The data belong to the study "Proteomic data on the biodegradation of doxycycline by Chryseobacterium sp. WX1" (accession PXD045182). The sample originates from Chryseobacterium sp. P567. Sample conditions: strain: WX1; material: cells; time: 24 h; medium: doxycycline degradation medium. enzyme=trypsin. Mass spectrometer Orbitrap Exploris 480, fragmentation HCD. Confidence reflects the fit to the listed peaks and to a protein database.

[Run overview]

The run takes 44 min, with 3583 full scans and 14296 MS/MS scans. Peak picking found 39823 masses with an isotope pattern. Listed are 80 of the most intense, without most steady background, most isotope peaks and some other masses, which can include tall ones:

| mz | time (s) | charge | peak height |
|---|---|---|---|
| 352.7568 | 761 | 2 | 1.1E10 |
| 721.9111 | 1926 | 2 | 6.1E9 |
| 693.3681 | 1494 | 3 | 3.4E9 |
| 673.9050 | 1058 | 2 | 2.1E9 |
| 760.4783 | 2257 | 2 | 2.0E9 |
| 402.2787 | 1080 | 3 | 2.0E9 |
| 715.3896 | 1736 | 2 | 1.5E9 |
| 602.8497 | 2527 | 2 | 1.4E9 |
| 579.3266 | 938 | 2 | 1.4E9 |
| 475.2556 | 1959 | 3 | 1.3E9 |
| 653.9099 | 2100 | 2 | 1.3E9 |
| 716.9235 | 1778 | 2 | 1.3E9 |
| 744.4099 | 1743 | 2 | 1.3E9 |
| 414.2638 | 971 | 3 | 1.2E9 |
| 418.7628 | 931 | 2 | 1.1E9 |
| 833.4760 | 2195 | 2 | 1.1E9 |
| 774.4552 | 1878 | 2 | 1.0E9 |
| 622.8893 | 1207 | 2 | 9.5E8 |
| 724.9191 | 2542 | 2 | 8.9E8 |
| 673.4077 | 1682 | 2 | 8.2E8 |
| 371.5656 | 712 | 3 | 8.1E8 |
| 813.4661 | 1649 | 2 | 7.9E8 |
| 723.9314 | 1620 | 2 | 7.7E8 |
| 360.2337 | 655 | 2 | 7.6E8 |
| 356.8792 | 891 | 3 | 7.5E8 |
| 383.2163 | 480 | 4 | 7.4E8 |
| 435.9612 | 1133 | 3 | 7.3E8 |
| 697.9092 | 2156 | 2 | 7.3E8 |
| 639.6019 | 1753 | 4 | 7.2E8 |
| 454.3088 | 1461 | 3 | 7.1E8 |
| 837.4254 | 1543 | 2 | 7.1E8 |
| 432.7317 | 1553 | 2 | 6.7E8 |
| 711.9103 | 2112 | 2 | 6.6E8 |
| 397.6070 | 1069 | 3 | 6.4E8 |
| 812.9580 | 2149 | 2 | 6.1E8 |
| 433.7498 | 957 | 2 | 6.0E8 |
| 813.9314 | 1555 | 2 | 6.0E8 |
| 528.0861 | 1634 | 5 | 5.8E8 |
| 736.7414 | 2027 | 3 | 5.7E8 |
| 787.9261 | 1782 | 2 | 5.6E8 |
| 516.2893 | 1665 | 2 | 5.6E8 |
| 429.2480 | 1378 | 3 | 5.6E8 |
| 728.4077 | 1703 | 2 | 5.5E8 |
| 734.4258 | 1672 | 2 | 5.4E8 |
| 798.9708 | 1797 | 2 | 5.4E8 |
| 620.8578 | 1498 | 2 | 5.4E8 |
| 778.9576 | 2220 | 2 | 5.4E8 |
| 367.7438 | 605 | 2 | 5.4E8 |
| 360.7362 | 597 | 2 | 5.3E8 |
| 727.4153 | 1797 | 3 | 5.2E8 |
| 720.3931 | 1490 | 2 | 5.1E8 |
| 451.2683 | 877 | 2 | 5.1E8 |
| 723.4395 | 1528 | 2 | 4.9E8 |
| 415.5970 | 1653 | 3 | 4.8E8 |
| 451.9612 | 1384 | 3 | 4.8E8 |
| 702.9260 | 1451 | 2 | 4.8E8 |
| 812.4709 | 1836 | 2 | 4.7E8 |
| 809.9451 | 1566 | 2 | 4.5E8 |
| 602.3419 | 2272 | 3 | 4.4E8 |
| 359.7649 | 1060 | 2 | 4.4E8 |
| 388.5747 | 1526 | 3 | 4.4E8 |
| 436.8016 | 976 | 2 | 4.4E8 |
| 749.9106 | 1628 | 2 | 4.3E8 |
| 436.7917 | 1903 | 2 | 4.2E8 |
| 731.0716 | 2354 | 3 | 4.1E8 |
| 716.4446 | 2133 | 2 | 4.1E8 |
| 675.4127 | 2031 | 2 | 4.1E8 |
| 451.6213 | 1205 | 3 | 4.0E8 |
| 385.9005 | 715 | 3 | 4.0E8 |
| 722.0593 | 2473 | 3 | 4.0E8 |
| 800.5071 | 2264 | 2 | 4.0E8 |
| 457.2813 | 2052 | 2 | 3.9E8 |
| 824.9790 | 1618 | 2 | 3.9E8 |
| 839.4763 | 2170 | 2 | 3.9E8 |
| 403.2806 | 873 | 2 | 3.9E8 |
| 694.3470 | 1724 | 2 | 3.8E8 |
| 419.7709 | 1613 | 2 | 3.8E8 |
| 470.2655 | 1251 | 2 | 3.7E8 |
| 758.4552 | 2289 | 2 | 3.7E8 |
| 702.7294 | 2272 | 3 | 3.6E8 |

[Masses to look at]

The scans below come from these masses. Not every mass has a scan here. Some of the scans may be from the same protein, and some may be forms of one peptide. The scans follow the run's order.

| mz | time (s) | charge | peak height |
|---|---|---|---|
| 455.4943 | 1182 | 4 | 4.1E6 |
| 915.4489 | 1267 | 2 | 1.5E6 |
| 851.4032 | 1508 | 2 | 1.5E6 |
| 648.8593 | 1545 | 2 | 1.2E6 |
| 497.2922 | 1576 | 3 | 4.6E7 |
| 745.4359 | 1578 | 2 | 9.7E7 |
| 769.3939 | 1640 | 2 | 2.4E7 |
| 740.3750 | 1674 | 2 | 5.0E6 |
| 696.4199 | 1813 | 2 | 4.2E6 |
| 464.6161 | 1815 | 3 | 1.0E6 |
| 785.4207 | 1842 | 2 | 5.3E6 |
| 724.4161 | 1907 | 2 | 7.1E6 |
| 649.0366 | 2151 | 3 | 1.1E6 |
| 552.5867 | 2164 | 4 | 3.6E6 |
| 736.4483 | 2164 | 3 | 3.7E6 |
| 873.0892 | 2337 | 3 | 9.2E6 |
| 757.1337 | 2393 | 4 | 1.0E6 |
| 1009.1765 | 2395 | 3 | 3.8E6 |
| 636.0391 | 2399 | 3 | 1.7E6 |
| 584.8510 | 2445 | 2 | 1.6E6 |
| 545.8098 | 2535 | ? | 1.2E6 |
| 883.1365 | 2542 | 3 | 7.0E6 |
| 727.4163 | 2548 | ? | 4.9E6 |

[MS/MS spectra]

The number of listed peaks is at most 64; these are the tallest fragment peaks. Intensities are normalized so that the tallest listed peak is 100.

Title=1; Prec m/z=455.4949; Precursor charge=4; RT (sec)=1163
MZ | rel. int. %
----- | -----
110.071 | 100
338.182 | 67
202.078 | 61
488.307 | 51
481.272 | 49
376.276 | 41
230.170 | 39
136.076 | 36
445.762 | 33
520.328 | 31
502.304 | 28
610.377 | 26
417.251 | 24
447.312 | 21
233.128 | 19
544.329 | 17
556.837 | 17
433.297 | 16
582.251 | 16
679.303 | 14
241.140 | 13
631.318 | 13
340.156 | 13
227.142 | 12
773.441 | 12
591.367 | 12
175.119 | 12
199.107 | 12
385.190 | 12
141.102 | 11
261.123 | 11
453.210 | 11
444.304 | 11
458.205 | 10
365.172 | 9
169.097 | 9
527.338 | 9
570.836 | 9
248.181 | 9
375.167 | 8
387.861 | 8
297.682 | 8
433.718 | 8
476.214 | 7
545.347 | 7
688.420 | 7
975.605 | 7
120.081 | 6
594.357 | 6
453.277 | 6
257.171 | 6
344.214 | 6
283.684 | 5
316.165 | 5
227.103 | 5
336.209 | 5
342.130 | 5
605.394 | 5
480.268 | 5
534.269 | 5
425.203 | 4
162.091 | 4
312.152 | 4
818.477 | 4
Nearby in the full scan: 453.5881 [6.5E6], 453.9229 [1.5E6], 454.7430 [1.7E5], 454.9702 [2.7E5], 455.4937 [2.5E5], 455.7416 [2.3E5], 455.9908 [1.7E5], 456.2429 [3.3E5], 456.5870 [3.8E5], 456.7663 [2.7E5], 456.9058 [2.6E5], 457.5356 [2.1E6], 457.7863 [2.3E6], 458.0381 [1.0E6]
Identified fragments:
m/z 110.07: imm(H)
m/z 338.18: y2+
m/z 230.17: tag ion
m/z 136.08: imm(Y)
m/z 445.76: b4++
m/z 502.30: b5++
m/z 417.25: b3++
m/z 582.25: y4+
m/z 679.30: y5+
m/z 340.16: y5++
m/z 175.12: y1+
m/z 453.21: y3+
m/z 570.84: b6++
m/z 342.13: int(PEN[+0.9840])
Sequence: [+229.1629]-MK[+229.1629]N[+0.9840]GIHPEN[+0.9840]YR, strong
Source protein: Large ribosomal subunit protein bL31B (rpmE2, A0A1N7QWA3, Chryseobacterium gambrini)

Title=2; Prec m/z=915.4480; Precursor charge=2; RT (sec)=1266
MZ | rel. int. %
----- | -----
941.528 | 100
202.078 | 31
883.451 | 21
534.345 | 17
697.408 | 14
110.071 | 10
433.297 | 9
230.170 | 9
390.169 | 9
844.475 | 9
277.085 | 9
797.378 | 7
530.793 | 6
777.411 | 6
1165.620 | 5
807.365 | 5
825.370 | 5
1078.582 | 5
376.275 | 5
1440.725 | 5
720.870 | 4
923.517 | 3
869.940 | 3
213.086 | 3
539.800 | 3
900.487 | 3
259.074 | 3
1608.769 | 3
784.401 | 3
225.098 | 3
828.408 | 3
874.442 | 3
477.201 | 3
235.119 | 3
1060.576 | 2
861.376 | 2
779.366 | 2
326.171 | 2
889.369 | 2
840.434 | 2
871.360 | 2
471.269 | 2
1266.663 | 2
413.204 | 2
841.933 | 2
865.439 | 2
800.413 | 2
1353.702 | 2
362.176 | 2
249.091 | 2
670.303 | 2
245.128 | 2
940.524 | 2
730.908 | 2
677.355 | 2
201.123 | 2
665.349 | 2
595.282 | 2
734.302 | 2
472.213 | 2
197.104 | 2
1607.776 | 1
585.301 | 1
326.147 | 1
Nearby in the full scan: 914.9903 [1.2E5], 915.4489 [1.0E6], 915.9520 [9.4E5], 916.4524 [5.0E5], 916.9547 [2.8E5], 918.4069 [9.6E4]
Identified fragments:
m/z 941.53: y6+
m/z 883.45: parent-CH4SO++
m/z 534.35: y3+
m/z 697.41: y4+
m/z 110.07: imm(H)
m/z 433.30: y2+
m/z 230.17: tag ion
m/z 390.17: b3+
m/z 844.48: y5+
m/z 277.09: b2+
m/z 530.79: y7-H2O++
m/z 777.41: y12++
m/z 1165.62: y8+
m/z 825.37: b8-CH4SO+
m/z 1078.58: y7+
m/z 376.28: y1+
m/z 1440.73: y11+
m/z 720.87: y11++
m/z 923.52: y6-H2O+
m/z 213.09: b2-CH4SO+
m/z 539.80: y7++
m/z 259.07: b2-H2O+
m/z 225.10: int(SH)
m/z 477.20: b4+
m/z 235.12: int(HP)
m/z 1060.58: y7-H2O+
m/z 861.38: a8+
m/z 326.17: b3-CH4SO+
m/z 889.37: b8+
m/z 871.36: b8-H2O+
m/z 1266.66: y9+
m/z 413.20: b4-CH4SO+
m/z 841.93: y13++
m/z 1353.70: y10+
m/z 362.18: a3+
m/z 249.09: a2+
m/z 245.13: int(PF)
m/z 677.36: y10++
m/z 201.12: int(IS)
m/z 734.30: b7-H2O+
m/z 197.10: int(SH-CO)
m/z 326.15: int(TSH)
Sequence: M[+15.9949]EISSTSHPFYTGK[+229.1629], very strong
Source protein: Large ribosomal subunit protein bL31B (rpmE2, A0A1N7QWA3, Chryseobacterium gambrini)

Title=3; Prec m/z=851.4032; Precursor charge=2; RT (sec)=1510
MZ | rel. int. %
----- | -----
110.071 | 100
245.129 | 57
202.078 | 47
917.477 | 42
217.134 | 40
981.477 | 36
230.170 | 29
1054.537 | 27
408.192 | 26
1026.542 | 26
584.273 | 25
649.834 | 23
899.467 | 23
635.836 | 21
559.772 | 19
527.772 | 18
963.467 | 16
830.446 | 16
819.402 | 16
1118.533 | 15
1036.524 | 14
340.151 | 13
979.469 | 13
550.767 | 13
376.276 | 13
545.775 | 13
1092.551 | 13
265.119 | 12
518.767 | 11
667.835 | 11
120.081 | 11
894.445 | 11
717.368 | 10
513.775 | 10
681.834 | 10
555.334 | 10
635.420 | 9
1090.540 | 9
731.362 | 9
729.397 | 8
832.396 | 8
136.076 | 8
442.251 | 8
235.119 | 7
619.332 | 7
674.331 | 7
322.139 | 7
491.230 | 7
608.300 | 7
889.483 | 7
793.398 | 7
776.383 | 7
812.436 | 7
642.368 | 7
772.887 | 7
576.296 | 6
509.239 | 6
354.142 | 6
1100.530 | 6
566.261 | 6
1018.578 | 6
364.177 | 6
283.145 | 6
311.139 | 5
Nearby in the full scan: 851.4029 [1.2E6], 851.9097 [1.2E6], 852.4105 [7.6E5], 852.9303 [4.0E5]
Identified fragments:
m/z 110.07: imm(H)
m/z 917.48: b7-CH4SO+
m/z 981.48: b7+
m/z 230.17: tag ion
m/z 1054.54: b8-CH4SO+
m/z 408.19: int(PFY)
m/z 584.27: y5+
m/z 559.77: b8++
m/z 963.47: b7-H2O+
m/z 830.45: b6-CH4SO+
m/z 819.40: parent-CH4SO++
m/z 1118.53: b8+
m/z 340.15: y3+
m/z 550.77: b8-H2O++
m/z 120.08: imm(F)
m/z 894.45: b6+
m/z 681.83: b10++
m/z 555.33: b3-CH4SO+
m/z 1090.54: a8+
m/z 729.40: b5-CH4SO+
m/z 136.08: imm(Y)
m/z 442.25: b2-CH4SO+
m/z 619.33: b3+
m/z 322.14: y3-H2O+
m/z 608.30: b9++
m/z 793.40: b5+
m/z 642.37: b4-CH4SO+
m/z 509.24: int(PFYT)
m/z 1100.53: b8-H2O+
m/z 566.26: y5-H2O+
Sequence: [+229.1629]-M[+15.9949]EISSTSHPFYTG, very strong
Source protein: Large ribosomal subunit protein bL31B (rpmE2, A0A1N7QWA3, Chryseobacterium gambrini)

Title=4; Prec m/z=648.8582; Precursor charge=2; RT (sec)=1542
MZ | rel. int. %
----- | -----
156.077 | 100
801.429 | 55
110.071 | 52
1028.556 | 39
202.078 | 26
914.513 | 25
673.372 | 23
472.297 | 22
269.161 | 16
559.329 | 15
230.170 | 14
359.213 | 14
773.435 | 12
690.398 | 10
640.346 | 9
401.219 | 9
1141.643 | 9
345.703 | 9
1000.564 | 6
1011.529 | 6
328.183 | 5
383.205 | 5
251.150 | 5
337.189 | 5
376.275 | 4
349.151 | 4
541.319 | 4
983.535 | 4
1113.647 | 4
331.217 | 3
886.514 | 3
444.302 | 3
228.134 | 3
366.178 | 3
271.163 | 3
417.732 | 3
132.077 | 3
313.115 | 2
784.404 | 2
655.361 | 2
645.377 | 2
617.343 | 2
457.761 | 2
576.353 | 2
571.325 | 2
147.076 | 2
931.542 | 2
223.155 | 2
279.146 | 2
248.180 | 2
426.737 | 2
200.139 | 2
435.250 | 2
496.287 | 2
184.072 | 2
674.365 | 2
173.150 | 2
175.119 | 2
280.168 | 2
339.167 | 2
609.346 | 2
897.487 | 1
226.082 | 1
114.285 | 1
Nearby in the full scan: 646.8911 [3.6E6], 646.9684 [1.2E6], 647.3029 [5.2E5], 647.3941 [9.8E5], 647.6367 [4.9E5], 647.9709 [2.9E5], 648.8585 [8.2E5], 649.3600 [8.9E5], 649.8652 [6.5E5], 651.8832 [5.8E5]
Identified fragments:
m/z 156.08: y1+
m/z 801.43: b5+
m/z 110.07: imm(H)
m/z 1028.56: b7+
m/z 914.51: b6+
m/z 673.37: b4+
m/z 472.30: b2+
m/z 269.16: y2+
m/z 559.33: b3+
m/z 230.17: tag ion
m/z 359.21: b1+
m/z 773.44: a5+
m/z 640.35: parent-NH3++
m/z 1141.64: b8+
m/z 1000.56: a7+
m/z 1011.53: b7-NH3+
m/z 383.21: y3+
m/z 251.15: y2-H2O+
m/z 541.32: b3-H2O+
m/z 1113.65: a8+
m/z 331.22: a1+
m/z 886.51: a6+
m/z 444.30: a2+
m/z 228.13: int(LN)
m/z 366.18: y3-NH3+
m/z 784.40: b5-NH3+
m/z 655.36: b4-H2O+
m/z 645.38: a4+
m/z 200.14: int(LN-CO)
m/z 496.29: y4+
m/z 897.49: b6-NH3+
Sequence: [+229.1629]-EISNQLNLH, very strong
Source protein: LuxR family transcriptional regulator (AOB46_01775, A0A0N0IY32, Chryseobacterium indologenes)

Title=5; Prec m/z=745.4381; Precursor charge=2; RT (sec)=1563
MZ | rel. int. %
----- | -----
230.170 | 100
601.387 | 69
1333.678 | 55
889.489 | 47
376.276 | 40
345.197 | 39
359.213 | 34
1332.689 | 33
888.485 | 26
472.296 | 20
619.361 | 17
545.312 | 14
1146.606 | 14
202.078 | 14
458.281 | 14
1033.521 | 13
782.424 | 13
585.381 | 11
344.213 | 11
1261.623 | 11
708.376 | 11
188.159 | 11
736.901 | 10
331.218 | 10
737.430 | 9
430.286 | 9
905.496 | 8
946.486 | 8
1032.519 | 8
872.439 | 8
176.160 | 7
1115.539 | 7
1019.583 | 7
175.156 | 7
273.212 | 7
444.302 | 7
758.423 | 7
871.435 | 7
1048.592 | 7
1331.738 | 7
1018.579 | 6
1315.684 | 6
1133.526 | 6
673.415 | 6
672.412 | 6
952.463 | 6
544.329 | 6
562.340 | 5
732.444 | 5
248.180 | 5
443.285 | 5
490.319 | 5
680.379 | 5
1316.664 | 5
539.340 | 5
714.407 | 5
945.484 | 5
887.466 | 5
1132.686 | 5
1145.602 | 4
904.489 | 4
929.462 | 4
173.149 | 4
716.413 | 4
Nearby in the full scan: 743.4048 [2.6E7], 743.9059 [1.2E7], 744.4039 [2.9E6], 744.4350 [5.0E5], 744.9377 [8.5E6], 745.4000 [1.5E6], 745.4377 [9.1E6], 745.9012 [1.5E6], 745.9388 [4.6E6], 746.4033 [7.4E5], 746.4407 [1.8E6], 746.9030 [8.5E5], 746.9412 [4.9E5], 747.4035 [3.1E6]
Identified fragments:
m/z 230.17: tag ion
m/z 376.28: y1+
m/z 344.21: b1+
m/z 758.42: b5+
m/z 544.33: b3+
m/z 732.44: y4+
m/z 443.29: b2+
m/z 490.32: y2+
m/z 887.47: b6+
Sequence: [+229.1629]-NVTVDEINK[+229.1629], strong
Source protein: LPS-assembly protein LptD (EU348_12510, A0A411DNL7, Chryseobacterium indologenes)
Further peaks fit a co-eluting peptide: [+229.1629]-EILSTDPQK[+229.1629], 2+, precursor 744.94. Ions: b2+ 472.30, b3+ 585.38, y3+ 601.39, b4+ 672.41, y4+ 716.41, b6+ 888.49, y6+ 904.49

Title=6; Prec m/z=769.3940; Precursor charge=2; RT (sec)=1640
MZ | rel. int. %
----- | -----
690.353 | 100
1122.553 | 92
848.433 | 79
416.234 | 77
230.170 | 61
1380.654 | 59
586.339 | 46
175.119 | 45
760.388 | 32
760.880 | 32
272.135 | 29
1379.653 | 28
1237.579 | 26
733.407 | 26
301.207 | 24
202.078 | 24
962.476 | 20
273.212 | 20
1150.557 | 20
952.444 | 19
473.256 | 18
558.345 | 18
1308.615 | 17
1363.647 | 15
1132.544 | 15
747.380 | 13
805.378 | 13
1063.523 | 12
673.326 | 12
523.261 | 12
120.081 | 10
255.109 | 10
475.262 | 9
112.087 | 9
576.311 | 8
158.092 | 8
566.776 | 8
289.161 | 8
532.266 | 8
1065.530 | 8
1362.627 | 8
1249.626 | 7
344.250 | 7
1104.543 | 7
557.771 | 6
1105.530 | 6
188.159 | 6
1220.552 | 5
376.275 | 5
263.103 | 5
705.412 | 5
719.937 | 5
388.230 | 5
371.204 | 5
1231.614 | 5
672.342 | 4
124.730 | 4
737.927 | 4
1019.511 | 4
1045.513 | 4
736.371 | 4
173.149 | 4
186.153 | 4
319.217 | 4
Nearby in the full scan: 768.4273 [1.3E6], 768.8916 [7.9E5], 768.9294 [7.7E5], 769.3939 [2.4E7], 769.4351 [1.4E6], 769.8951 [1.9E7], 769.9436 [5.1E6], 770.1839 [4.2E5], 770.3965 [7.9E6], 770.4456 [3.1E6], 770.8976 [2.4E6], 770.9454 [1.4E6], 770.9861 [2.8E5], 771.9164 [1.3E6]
Identified fragments:
m/z 690.35: y6+
m/z 1122.55: y10+
m/z 848.43: b6+
m/z 416.23: b2+
m/z 230.17: tag ion
m/z 586.34: b4+
m/z 175.12: y1+
m/z 760.39: parent-H2O++
m/z 760.88: parent-NH3++
m/z 272.14: y2-NH3+
m/z 1237.58: y11+
m/z 733.41: b5+
m/z 301.21: b1+
m/z 962.48: b7+
m/z 273.21: a1+
m/z 1150.56: b9+
m/z 952.44: y8+
m/z 473.26: b3+
m/z 558.35: a4+
m/z 1132.54: b9-H2O+
m/z 805.38: y7+
m/z 1063.52: b8+
m/z 673.33: y6-NH3+
m/z 120.08: imm(F)
m/z 475.26: y4+
m/z 112.09: imm(R-NH3)
m/z 576.31: y5+
m/z 158.09: y1-NH3+
m/z 289.16: y2+
m/z 1065.53: y9+
m/z 1249.63: b10+
m/z 1104.54: y10-H2O+
m/z 1105.53: y10-NH3+
m/z 1220.55: y11-NH3+
m/z 263.10: int(FD)
m/z 705.41: a5+
m/z 388.23: y3+
m/z 371.20: y3-NH3+
m/z 1231.61: b10-H2O+
m/z 672.34: y6-H2O+
m/z 1045.51: b8-H2O+
Sequence: [+229.1629]-AN[+0.9840]GLFDNTSVNR, very strong
Source protein: a variant or close relative of TonB-dependent receptor (EU348_00040, A0A411DH30, Chryseobacterium indologenes)

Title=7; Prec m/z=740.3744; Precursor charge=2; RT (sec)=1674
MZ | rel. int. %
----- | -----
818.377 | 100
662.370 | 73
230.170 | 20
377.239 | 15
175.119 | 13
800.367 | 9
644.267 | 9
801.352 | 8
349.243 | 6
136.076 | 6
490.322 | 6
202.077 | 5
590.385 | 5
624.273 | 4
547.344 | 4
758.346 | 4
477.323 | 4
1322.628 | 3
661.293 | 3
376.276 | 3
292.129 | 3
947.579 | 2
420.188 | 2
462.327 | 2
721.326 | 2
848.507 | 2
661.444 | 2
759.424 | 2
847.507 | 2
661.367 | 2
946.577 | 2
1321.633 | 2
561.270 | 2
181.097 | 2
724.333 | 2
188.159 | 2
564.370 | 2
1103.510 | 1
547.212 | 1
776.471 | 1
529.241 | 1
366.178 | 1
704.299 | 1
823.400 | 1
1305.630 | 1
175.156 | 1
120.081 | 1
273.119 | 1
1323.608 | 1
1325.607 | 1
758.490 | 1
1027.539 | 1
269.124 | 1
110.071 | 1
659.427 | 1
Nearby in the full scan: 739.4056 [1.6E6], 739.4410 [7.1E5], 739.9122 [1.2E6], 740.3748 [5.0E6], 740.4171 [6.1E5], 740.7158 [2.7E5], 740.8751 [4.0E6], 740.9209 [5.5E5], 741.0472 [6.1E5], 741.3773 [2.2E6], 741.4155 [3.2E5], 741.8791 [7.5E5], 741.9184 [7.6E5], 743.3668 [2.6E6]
Identified fragments:
m/z 818.38: y7+
m/z 662.37: b4+
m/z 230.17: tag ion
m/z 377.24: b1+
m/z 175.12: y1+
m/z 800.37: y7-H2O+
m/z 644.27: int(PPGNYD)
m/z 801.35: y7-NH3+
m/z 349.24: a1+
m/z 136.08: imm(Y)
m/z 490.32: b2+
m/z 624.27: y5+
m/z 547.34: b3+
m/z 462.33: a2+
m/z 721.33: y6+
m/z 759.42: b5+
m/z 1103.51: y10+
m/z 547.21: int(PGNYD)
m/z 529.24: int(PPGNY)
m/z 366.18: int(PPGN)
m/z 704.30: y6-NH3+
m/z 1305.63: b10+
m/z 120.08: imm(F)
m/z 273.12: y2-NH3+
m/z 1027.54: b8+
m/z 269.12: int(PGN)
Sequence: [+229.1629]-FIGDPPGNYDR, very strong
Source protein: Dyp-type peroxidase (EU348_13555, A0A411DP59, Chryseobacterium indologenes)

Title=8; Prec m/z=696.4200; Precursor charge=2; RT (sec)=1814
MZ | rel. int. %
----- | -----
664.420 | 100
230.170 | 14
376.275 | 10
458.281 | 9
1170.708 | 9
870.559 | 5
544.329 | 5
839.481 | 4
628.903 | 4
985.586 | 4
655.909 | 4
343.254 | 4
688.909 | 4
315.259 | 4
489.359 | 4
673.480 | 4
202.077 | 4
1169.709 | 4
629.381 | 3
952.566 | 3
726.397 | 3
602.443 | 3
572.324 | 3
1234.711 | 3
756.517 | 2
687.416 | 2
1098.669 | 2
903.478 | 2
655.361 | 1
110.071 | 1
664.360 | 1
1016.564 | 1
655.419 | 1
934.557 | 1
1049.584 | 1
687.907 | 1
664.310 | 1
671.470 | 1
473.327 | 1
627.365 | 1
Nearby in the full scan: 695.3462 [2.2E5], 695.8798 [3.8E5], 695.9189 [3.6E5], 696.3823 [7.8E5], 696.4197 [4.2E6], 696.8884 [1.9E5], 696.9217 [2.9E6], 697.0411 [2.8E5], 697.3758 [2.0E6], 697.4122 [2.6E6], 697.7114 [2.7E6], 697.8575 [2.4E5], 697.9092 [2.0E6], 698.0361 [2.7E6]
Identified fragments:
m/z 664.42: parent-CH4SO++
m/z 230.17: tag ion
m/z 376.28: y1+
m/z 458.28: b2+
m/z 870.56: y6-CH4SO+
m/z 544.33: a3+
m/z 839.48: b6-CH4SO+
m/z 985.59: y7-CH4SO+
m/z 343.25: b1+
m/z 315.26: a1+
m/z 489.36: y2+
m/z 673.48: y4+
m/z 952.57: b7-CH4SO+
m/z 726.40: b5-CH4SO+
m/z 602.44: y3+
m/z 572.32: b3+
m/z 756.52: y5-CH4SO+
m/z 687.42: parent-H2O++
m/z 903.48: b6+
m/z 655.36: b4-CH4SO+
m/z 1016.56: b7+
m/z 934.56: y6+
m/z 1049.58: y7+
m/z 687.91: parent-NH3++
Sequence: [+229.1629]-IDNM[+15.9949]ALIK[+229.1629], very strong
Source protein: Efflux RND transporter periplasmic adaptor subunit (EU348_22140, A0A411DTL4, Chryseobacterium indologenes)

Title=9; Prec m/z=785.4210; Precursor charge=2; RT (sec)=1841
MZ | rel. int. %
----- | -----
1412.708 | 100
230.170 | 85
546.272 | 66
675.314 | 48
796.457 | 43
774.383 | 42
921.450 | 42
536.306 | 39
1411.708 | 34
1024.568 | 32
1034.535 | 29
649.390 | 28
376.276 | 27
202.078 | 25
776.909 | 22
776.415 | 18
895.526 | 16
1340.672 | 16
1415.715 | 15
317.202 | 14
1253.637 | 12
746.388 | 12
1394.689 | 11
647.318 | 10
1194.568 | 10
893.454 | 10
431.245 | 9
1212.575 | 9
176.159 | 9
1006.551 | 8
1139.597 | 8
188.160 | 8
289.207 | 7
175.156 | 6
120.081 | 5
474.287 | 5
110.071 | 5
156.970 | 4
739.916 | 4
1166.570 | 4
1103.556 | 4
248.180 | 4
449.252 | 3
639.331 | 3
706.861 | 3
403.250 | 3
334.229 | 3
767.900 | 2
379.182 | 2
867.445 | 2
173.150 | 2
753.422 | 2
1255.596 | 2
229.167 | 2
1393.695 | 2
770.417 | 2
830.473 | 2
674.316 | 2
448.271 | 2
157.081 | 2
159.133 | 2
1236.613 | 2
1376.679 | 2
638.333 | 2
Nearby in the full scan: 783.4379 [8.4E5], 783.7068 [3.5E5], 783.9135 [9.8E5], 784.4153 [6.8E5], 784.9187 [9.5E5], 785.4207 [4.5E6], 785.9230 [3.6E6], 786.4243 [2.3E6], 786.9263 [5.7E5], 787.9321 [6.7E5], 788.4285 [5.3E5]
Identified fragments:
m/z 230.17: tag ion
m/z 546.27: b3+
m/z 675.31: b4+
m/z 796.46: y4+
m/z 774.38: b5+
m/z 921.45: b6+
m/z 536.31: y2+
m/z 1024.57: y6+
m/z 1034.54: b7+
m/z 649.39: y3+
m/z 376.28: y1+
m/z 776.91: parent-NH3++
m/z 776.42: parent-H2O++
m/z 895.53: y5+
m/z 317.20: b1+
m/z 1253.64: y8+
m/z 746.39: a5+
m/z 647.32: a4+
m/z 1194.57: b8+
m/z 893.45: a6+
m/z 431.25: b2+
m/z 1006.55: y6-H2O+
m/z 1139.60: y7+
m/z 289.21: a1+
m/z 120.08: imm(F)
m/z 1166.57: a8+
m/z 403.25: a2+
m/z 448.27: y5++
m/z 1236.61: y8-NH3+
Sequence: [+229.1629]-SNDEVFLC[+57.0215]K[+229.1629], very strong
Source protein: Large ribosomal subunit protein bL31B (rpmE2, A0A1N7QWA3, Chryseobacterium gambrini)

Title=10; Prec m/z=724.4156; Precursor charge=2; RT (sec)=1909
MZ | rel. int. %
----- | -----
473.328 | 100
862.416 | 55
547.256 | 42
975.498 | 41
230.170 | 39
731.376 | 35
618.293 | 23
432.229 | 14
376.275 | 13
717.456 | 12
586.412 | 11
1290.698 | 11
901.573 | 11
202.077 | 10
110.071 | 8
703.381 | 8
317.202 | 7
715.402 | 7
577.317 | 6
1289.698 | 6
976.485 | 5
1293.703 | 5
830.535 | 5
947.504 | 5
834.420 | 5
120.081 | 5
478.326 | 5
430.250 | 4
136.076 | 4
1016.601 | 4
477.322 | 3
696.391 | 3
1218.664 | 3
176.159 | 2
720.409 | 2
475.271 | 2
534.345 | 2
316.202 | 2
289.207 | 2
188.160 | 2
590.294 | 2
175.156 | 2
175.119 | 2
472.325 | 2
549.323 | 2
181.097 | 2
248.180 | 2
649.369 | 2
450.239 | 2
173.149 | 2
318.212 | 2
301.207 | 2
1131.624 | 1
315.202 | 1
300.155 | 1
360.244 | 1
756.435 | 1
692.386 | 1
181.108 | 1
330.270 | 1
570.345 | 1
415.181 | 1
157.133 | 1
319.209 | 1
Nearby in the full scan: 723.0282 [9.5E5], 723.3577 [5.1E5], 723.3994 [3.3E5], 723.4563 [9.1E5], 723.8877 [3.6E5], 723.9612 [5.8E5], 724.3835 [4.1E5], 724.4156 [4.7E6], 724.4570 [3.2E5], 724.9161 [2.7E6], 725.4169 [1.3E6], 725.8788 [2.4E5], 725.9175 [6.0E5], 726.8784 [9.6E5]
Identified fragments:
m/z 473.33: y2+
m/z 862.42: b6+
m/z 547.26: b3+
m/z 975.50: b7+
m/z 230.17: tag ion
m/z 731.38: b5+
m/z 618.29: b4+
m/z 432.23: b2+
m/z 376.28: y1+
m/z 717.46: y4+
m/z 586.41: y3+
m/z 901.57: y6+
m/z 703.38: a5+
m/z 317.20: b1+
m/z 715.40: parent-H2O++
m/z 830.54: y5+
m/z 947.50: a7+
m/z 834.42: a6+
m/z 1016.60: y7+
m/z 289.21: a1+
m/z 590.29: a4+
m/z 1131.62: y8+
m/z 300.16: int(DAI)
m/z 415.18: int(DDAI)
Sequence: [+229.1629]-SDDAIMIPK[+229.1629], very strong
Source protein: Glycerol-3-phosphate dehydrogenase/oxidase (EU348_12305, A0A411DNH3, Chryseobacterium indologenes)

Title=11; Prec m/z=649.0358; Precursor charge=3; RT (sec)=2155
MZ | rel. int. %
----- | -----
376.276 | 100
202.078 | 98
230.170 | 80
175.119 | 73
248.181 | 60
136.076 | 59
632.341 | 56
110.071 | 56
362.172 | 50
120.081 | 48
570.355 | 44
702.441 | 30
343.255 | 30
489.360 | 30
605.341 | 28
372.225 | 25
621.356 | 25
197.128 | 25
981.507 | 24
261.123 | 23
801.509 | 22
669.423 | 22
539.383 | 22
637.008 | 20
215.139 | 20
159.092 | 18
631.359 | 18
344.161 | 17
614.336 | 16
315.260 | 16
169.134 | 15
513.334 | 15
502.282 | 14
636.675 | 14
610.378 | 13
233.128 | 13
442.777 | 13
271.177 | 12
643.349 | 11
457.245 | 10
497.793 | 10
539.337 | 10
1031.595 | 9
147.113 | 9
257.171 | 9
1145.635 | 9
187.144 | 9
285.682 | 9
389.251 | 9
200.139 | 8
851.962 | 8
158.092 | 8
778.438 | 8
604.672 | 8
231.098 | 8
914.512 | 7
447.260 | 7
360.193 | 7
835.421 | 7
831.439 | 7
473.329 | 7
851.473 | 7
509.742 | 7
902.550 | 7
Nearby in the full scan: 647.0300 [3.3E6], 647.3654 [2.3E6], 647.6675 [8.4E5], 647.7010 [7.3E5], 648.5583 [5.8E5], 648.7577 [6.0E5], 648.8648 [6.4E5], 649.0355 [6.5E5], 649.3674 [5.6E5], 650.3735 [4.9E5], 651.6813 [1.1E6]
Identified fragments:
m/z 376.28: y1+
m/z 230.17: tag ion
m/z 136.08: imm(Y)
m/z 110.07: imm(H)
m/z 570.36: y3+
m/z 702.44: b4+
m/z 343.26: b1+
m/z 801.51: b5+
m/z 669.42: y4+
m/z 539.38: b3+
m/z 315.26: a1+
m/z 513.33: y2+
m/z 1031.60: b7+
m/z 257.17: y2++
m/z 1145.64: b8+
m/z 285.68: y3++
m/z 914.51: y6+
m/z 360.19: int(PVY)
m/z 902.55: b6+
Sequence: [+229.1629]-IPVYVTENMVGHK[+229.1629], very strong
Source protein: Small ribosomal subunit protein uS19 (rpsS, A0A0N0IVC5, Chryseobacterium indologenes)

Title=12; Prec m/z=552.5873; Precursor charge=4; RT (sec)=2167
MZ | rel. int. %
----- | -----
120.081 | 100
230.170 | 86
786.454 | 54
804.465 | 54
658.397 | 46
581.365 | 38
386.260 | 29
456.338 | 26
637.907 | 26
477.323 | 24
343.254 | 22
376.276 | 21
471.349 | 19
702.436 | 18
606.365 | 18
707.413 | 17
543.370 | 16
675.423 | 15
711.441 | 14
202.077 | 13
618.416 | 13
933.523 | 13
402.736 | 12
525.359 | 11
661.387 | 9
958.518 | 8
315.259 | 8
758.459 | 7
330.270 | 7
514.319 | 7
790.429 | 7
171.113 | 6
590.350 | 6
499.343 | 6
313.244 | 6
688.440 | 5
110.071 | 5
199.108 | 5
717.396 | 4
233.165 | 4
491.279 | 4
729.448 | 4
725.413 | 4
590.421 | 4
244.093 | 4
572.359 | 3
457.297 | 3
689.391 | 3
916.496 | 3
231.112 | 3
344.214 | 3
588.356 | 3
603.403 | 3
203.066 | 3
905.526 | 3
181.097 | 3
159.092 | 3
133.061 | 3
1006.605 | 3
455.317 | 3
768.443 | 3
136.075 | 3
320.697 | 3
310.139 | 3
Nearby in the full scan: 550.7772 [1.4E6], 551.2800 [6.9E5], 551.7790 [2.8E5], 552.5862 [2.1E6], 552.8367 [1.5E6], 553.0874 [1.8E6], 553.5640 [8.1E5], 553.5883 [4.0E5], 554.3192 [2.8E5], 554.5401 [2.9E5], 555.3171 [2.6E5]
Identified fragments:
m/z 120.08: imm(F)
m/z 230.17: tag ion
m/z 786.45: b5+
m/z 804.47: y5+
m/z 658.40: b4+
m/z 581.37: y6++
m/z 456.34: b2+
m/z 637.91: y7++
m/z 477.32: y2+
m/z 343.25: b1+
m/z 376.28: y1+
m/z 471.35: int(LK[+229.1629])
m/z 702.44: b8++
m/z 606.37: y3+
m/z 707.41: y4+
m/z 543.37: b3+
m/z 711.44: y8++
m/z 618.42: int(FLK[+229.1629])
m/z 933.52: b6+
m/z 402.74: y5++
m/z 525.36: b3-H2O+
m/z 315.26: a1+
m/z 758.46: a5+
m/z 171.11: int(PT-CO)
m/z 199.11: int(PT)
m/z 244.09: int(DQ)
m/z 572.36: y6-H2O++
m/z 916.50: b6-NH3+
m/z 588.36: y3-H2O+
m/z 203.07: int(SD)
m/z 905.53: a6+
m/z 181.10: int(PT-H2O)
m/z 455.32: int(K[+229.1629]P)
m/z 768.44: b5-H2O+
Sequence: [+229.1629]-ILSDQFLK[+229.1629]PTETK[+229.1629], very strong
Source protein: TonB-dependent receptor (EU348_00040, A0A411DH30, Chryseobacterium indologenes)

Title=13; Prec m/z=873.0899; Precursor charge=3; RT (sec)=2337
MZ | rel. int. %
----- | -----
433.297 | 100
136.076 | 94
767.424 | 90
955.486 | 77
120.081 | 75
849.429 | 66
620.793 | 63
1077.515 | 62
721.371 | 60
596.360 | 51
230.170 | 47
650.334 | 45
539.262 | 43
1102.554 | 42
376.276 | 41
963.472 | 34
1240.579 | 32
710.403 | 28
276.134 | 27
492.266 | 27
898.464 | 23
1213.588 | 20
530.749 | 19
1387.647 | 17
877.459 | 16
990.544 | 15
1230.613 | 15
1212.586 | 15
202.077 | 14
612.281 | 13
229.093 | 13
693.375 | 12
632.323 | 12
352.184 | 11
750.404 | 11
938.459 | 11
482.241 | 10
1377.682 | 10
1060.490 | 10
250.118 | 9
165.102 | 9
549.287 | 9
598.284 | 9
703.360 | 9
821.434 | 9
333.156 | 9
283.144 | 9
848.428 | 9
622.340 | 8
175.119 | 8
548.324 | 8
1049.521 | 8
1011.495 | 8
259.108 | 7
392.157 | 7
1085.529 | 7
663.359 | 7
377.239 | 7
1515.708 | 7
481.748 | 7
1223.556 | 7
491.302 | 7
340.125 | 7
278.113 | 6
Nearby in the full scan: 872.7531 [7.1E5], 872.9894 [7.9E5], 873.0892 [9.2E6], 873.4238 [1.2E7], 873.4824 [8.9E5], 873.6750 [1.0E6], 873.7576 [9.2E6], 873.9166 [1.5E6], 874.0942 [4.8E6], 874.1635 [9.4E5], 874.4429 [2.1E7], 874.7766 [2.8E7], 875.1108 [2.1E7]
Identified fragments:
m/z 433.30: y2+
m/z 136.08: imm(Y)
m/z 767.42: y5+
m/z 955.49: y7+
m/z 120.08: imm(F)
m/z 849.43: b6+
m/z 1077.52: b8+
m/z 721.37: b5+
m/z 596.36: y3+
m/z 230.17: tag ion
m/z 650.33: b4+
m/z 1102.55: y8+
m/z 376.28: y1+
m/z 963.47: b7+
m/z 1240.58: b9+
m/z 710.40: y4+
m/z 276.13: int(FQ)
m/z 492.27: b2+
m/z 898.46: y6+
m/z 1213.59: y9-NH3+
m/z 1387.65: b10+
m/z 1230.61: y9+
m/z 1212.59: a9+
m/z 229.09: int(NN)
m/z 693.38: y4-NH3+
m/z 632.32: b4-H2O+
m/z 750.40: y5-NH3+
m/z 938.46: y7-NH3+
m/z 1377.68: y10+
m/z 1060.49: b8-NH3+
m/z 250.12: int(NY-CO)
m/z 549.29: b3+
m/z 703.36: b5-H2O+
m/z 821.43: a6+
m/z 333.16: int(QFG)
m/z 622.34: a4+
m/z 1049.52: a8+
m/z 392.16: int(NNY)
m/z 1085.53: y8-NH3+
m/z 377.24: b1+
m/z 1515.71: b11+
m/z 1223.56: b9-NH3+
m/z 278.11: int(NY)
Sequence: [+229.1629]-FDGTAQNNYFQFGMGNYGK[+229.1629], very strong
Source protein: TonB-dependent receptor (EU348_00040, A0A411DH30, Chryseobacterium indologenes)

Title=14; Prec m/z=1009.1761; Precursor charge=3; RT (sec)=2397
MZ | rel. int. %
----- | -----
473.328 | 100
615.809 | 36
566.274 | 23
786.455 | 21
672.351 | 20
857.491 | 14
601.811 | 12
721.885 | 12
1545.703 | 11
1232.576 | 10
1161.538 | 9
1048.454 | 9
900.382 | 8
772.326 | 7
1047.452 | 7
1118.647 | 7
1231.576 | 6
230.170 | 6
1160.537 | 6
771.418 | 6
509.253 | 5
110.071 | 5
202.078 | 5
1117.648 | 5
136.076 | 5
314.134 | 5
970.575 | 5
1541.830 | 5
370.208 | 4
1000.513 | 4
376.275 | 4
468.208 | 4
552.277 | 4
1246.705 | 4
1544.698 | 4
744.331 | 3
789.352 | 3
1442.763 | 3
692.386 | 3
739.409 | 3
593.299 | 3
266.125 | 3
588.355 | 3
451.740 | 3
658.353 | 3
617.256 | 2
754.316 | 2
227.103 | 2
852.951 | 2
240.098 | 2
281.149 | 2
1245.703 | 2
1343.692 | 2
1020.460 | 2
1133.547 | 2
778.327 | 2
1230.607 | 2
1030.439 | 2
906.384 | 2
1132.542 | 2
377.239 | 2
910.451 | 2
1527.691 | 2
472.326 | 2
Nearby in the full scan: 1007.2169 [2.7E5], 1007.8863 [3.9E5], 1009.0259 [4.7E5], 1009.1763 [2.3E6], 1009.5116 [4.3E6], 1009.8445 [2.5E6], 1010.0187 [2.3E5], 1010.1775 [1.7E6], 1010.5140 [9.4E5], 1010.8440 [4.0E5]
Identified fragments:
m/z 615.81: b8++
m/z 566.27: b7++
m/z 672.35: b9++
m/z 721.89: b10++
m/z 230.17: tag ion
m/z 771.42: b11++
m/z 509.25: b6++
m/z 110.07: imm(H)
m/z 136.08: imm(Y)
m/z 314.13: int(PES)
m/z 1541.83: b11+
m/z 370.21: b4++
m/z 1442.76: b10+
m/z 739.41: b4+
m/z 451.74: b5++
m/z 281.15: y2+
m/z 1343.69: b9+
m/z 1230.61: b8+
m/z 377.24: b1+
Sequence: [+229.1629]-FPQHYDNVLVVPESATYEQQGIVY, strong
Source protein: Efflux RND transporter periplasmic adaptor subunit (EU348_22140, A0A411DTL4, Chryseobacterium indologenes)

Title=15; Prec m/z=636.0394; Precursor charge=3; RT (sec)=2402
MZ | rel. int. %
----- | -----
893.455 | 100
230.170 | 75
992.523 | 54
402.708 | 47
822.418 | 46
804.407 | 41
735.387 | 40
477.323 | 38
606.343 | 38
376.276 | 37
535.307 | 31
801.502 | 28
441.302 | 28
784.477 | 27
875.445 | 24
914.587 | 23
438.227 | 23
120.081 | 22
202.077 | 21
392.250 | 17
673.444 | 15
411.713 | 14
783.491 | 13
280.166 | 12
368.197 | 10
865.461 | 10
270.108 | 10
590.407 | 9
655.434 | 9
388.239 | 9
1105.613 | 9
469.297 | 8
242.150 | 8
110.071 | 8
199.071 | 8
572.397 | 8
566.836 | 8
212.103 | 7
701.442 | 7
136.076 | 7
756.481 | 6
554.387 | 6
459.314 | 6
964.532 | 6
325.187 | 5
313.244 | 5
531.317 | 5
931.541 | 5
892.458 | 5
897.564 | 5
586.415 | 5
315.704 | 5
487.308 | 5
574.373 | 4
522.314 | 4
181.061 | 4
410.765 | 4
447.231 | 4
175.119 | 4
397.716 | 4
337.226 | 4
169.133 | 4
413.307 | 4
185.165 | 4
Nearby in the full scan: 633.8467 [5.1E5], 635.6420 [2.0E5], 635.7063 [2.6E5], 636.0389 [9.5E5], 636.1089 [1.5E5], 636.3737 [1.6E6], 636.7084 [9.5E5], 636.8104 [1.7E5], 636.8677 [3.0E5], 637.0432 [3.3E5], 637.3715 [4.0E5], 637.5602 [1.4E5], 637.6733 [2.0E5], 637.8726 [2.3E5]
Identified fragments:
m/z 893.46: b7+
m/z 230.17: tag ion
m/z 992.52: b8+
m/z 822.42: b6+
m/z 804.41: b6-H2O+
m/z 735.39: b5+
m/z 477.32: y2+
m/z 606.34: b4+
m/z 376.28: y1+
m/z 535.31: b3+
m/z 801.50: y5+
m/z 784.48: y5-NH3+
m/z 875.45: b7-H2O+
m/z 914.59: y6+
m/z 120.08: imm(F)
m/z 392.25: y5-H2O++
m/z 673.44: y4+
m/z 783.49: y5-H2O+
m/z 865.46: a7+
m/z 590.41: y3+
m/z 655.43: y4-H2O+
m/z 388.24: b2+
m/z 1105.61: b9+
m/z 242.15: int(LQ)
m/z 572.40: y3-H2O+
m/z 212.10: int(QT[-18.0106])
m/z 459.31: y2-H2O+
m/z 964.53: a8+
m/z 325.19: int(LQT[-18.0106])
m/z 897.56: y6-NH3+
m/z 337.23: y4++
Sequence: [+229.1629]-SAFAESAVLQT[-18.0106]ITK[+229.1629], strong; alternatively [+229.1629]-SAFAESAVLQTIT[-18.0106]K[+229.1629], very weak
Positional isomers that this scan does not fully resolve.
Source protein: Lumazine-binding (EU348_03680, A0A411DJ76, Chryseobacterium indologenes)

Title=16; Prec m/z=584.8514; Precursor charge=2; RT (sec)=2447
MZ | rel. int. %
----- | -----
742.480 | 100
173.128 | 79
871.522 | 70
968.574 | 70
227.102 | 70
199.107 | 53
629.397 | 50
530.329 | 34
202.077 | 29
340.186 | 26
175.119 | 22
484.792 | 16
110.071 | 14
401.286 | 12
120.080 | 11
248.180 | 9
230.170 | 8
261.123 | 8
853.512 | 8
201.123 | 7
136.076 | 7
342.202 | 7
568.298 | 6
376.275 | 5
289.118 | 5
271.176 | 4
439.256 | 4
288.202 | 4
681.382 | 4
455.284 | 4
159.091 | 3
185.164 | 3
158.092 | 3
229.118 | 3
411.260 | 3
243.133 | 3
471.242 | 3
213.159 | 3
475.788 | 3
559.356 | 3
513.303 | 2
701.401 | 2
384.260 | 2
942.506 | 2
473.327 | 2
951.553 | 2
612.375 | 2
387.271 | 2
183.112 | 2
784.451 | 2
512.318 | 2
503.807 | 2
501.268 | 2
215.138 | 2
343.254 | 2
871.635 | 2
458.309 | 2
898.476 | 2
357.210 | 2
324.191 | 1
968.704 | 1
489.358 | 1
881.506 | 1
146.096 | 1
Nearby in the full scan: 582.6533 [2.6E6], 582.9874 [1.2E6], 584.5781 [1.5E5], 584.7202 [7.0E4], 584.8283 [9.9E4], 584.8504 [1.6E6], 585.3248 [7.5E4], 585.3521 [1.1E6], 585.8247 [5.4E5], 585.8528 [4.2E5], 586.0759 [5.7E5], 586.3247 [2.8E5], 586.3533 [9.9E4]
Identified fragments:
m/z 742.48: y6+
m/z 173.13: a2+
m/z 871.52: y7+
m/z 968.57: y8+
m/z 227.10: int(PE)
m/z 199.11: int(PE-CO)
m/z 629.40: y5+
m/z 530.33: y4+
m/z 340.19: int(IPE)
m/z 175.12: y1+
m/z 484.79: y8++
m/z 401.29: y3+
m/z 853.51: y7-H2O+
m/z 201.12: b2+
m/z 342.20: int(ELV)
m/z 568.30: int(PELVE)
m/z 271.18: y2-NH3+
m/z 439.26: int(PELV)
m/z 288.20: y2+
m/z 681.38: int(PELVEI)
m/z 455.28: int(LVEI)
m/z 185.16: int(LV-CO)
m/z 158.09: y1-NH3+
m/z 229.12: int(VE)
m/z 243.13: int(EL)
m/z 471.24: int(ELVE)
m/z 213.16: int(LV)
m/z 475.79: y8-H2O++
m/z 513.30: y4-NH3+
m/z 384.26: y3-NH3+
m/z 951.55: y8-NH3+
m/z 612.38: y5-NH3+
m/z 183.11: b2-H2O+
m/z 512.32: y4-H2O+
m/z 215.14: int(EL-CO)
m/z 324.19: int(ELV-H2O)
Sequence: SIPELVEILR, very strong
Source protein: LuxR family transcriptional regulator (AOB46_01775, A0A0N0IY32, Chryseobacterium indologenes)

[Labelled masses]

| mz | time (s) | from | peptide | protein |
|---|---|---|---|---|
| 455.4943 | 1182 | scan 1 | [+229.1629]-MK[+229.1629]N[+0.9840]GIHPEN[+0.9840]YR | rpmE2 |
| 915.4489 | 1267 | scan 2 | M[+15.9949]EISSTSHPFYTGK[+229.1629] | rpmE2 |
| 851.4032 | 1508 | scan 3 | [+229.1629]-M[+15.9949]EISSTSHPFYTG | rpmE2 |
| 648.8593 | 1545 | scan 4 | [+229.1629]-EISNQLNLH | LuxR family transcriptional regulator (A0A0N0IY32) |
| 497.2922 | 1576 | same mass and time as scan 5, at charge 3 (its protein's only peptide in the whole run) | [+229.1629]-NVTVDEINK[+229.1629] | LPS-assembly protein LptD (A0A411DNL7) (rests on one peptide) |
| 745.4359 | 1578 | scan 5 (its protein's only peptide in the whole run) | [+229.1629]-NVTVDEINK[+229.1629] | LPS-assembly protein LptD (A0A411DNL7) (rests on one peptide) |
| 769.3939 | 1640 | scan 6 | [+229.1629]-AN[+0.9840]GLFDNTSVNR | a variant or close relative of TonB-dependent receptor (A0A411DH30) |
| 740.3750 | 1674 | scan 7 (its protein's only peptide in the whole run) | [+229.1629]-FIGDPPGNYDR | Dyp-type peroxidase (A0A411DP59) (rests on one peptide) |
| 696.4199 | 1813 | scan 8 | [+229.1629]-IDNM[+15.9949]ALIK[+229.1629] | Efflux RND transporter periplasmic adaptor subunit (A0A411DTL4) |
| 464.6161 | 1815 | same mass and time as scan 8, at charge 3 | [+229.1629]-IDNM[+15.9949]ALIK[+229.1629] | Efflux RND transporter periplasmic adaptor subunit (A0A411DTL4) |
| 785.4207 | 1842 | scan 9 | [+229.1629]-SNDEVFLC[+57.0215]K[+229.1629] | rpmE2 |
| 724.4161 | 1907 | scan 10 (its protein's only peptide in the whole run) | [+229.1629]-SDDAIMIPK[+229.1629] | Glycerol-3-phosphate dehydrogenase/oxidase (A0A411DNH3) (rests on one peptide) |
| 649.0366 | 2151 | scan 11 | [+229.1629]-IPVYVTENMVGHK[+229.1629] | rpsS |
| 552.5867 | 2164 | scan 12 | [+229.1629]-ILSDQFLK[+229.1629]PTETK[+229.1629] | TonB-dependent receptor (A0A411DH30) |
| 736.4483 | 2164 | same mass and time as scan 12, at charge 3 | [+229.1629]-ILSDQFLK[+229.1629]PTETK[+229.1629] | TonB-dependent receptor (A0A411DH30) |
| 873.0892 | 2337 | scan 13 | [+229.1629]-FDGTAQNNYFQFGMGNYGK[+229.1629] | TonB-dependent receptor (A0A411DH30) |
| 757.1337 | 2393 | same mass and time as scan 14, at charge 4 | [+229.1629]-FPQHYDNVLVVPESATYEQQGIVY | Efflux RND transporter periplasmic adaptor subunit (A0A411DTL4) |
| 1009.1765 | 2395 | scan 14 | [+229.1629]-FPQHYDNVLVVPESATYEQQGIVY | Efflux RND transporter periplasmic adaptor subunit (A0A411DTL4) |
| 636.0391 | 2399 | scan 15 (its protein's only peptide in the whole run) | [+229.1629]-SAFAESAVLQT[-18.0106]ITK[+229.1629] (site uncertain) | Lumazine-binding (A0A411DJ76) (rests on one peptide) |
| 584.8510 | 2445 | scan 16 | SIPELVEILR | LuxR family transcriptional regulator (A0A0N0IY32) |
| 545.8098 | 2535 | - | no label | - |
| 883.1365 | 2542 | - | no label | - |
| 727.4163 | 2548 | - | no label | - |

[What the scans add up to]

- Scans 1, 2, 3 and 9: 4 peptides of Large ribosomal subunit protein bL31B (rpmE2, A0A1N7QWA3, Chryseobacterium gambrini). These scans cover residues 1-11, 19-27 and 48-61 of its 83 residues.
- Scans 4 and 16: 2 peptides of LuxR family transcriptional regulator (AOB46_01775, A0A0N0IY32, Chryseobacterium indologenes). These scans cover residues 174-182 and 201-210 of its 214 residues.
- Scans 6, 12 and 13: 3 peptides of TonB-dependent receptor (EU348_00040, A0A411DH30, Chryseobacterium indologenes) or of its close relatives.
- Scans 8 and 14: 2 peptides of Efflux RND transporter periplasmic adaptor subunit (EU348_22140, A0A411DTL4, Chryseobacterium indologenes). These scans cover residues 303-326 and 347-354 of its 395 residues.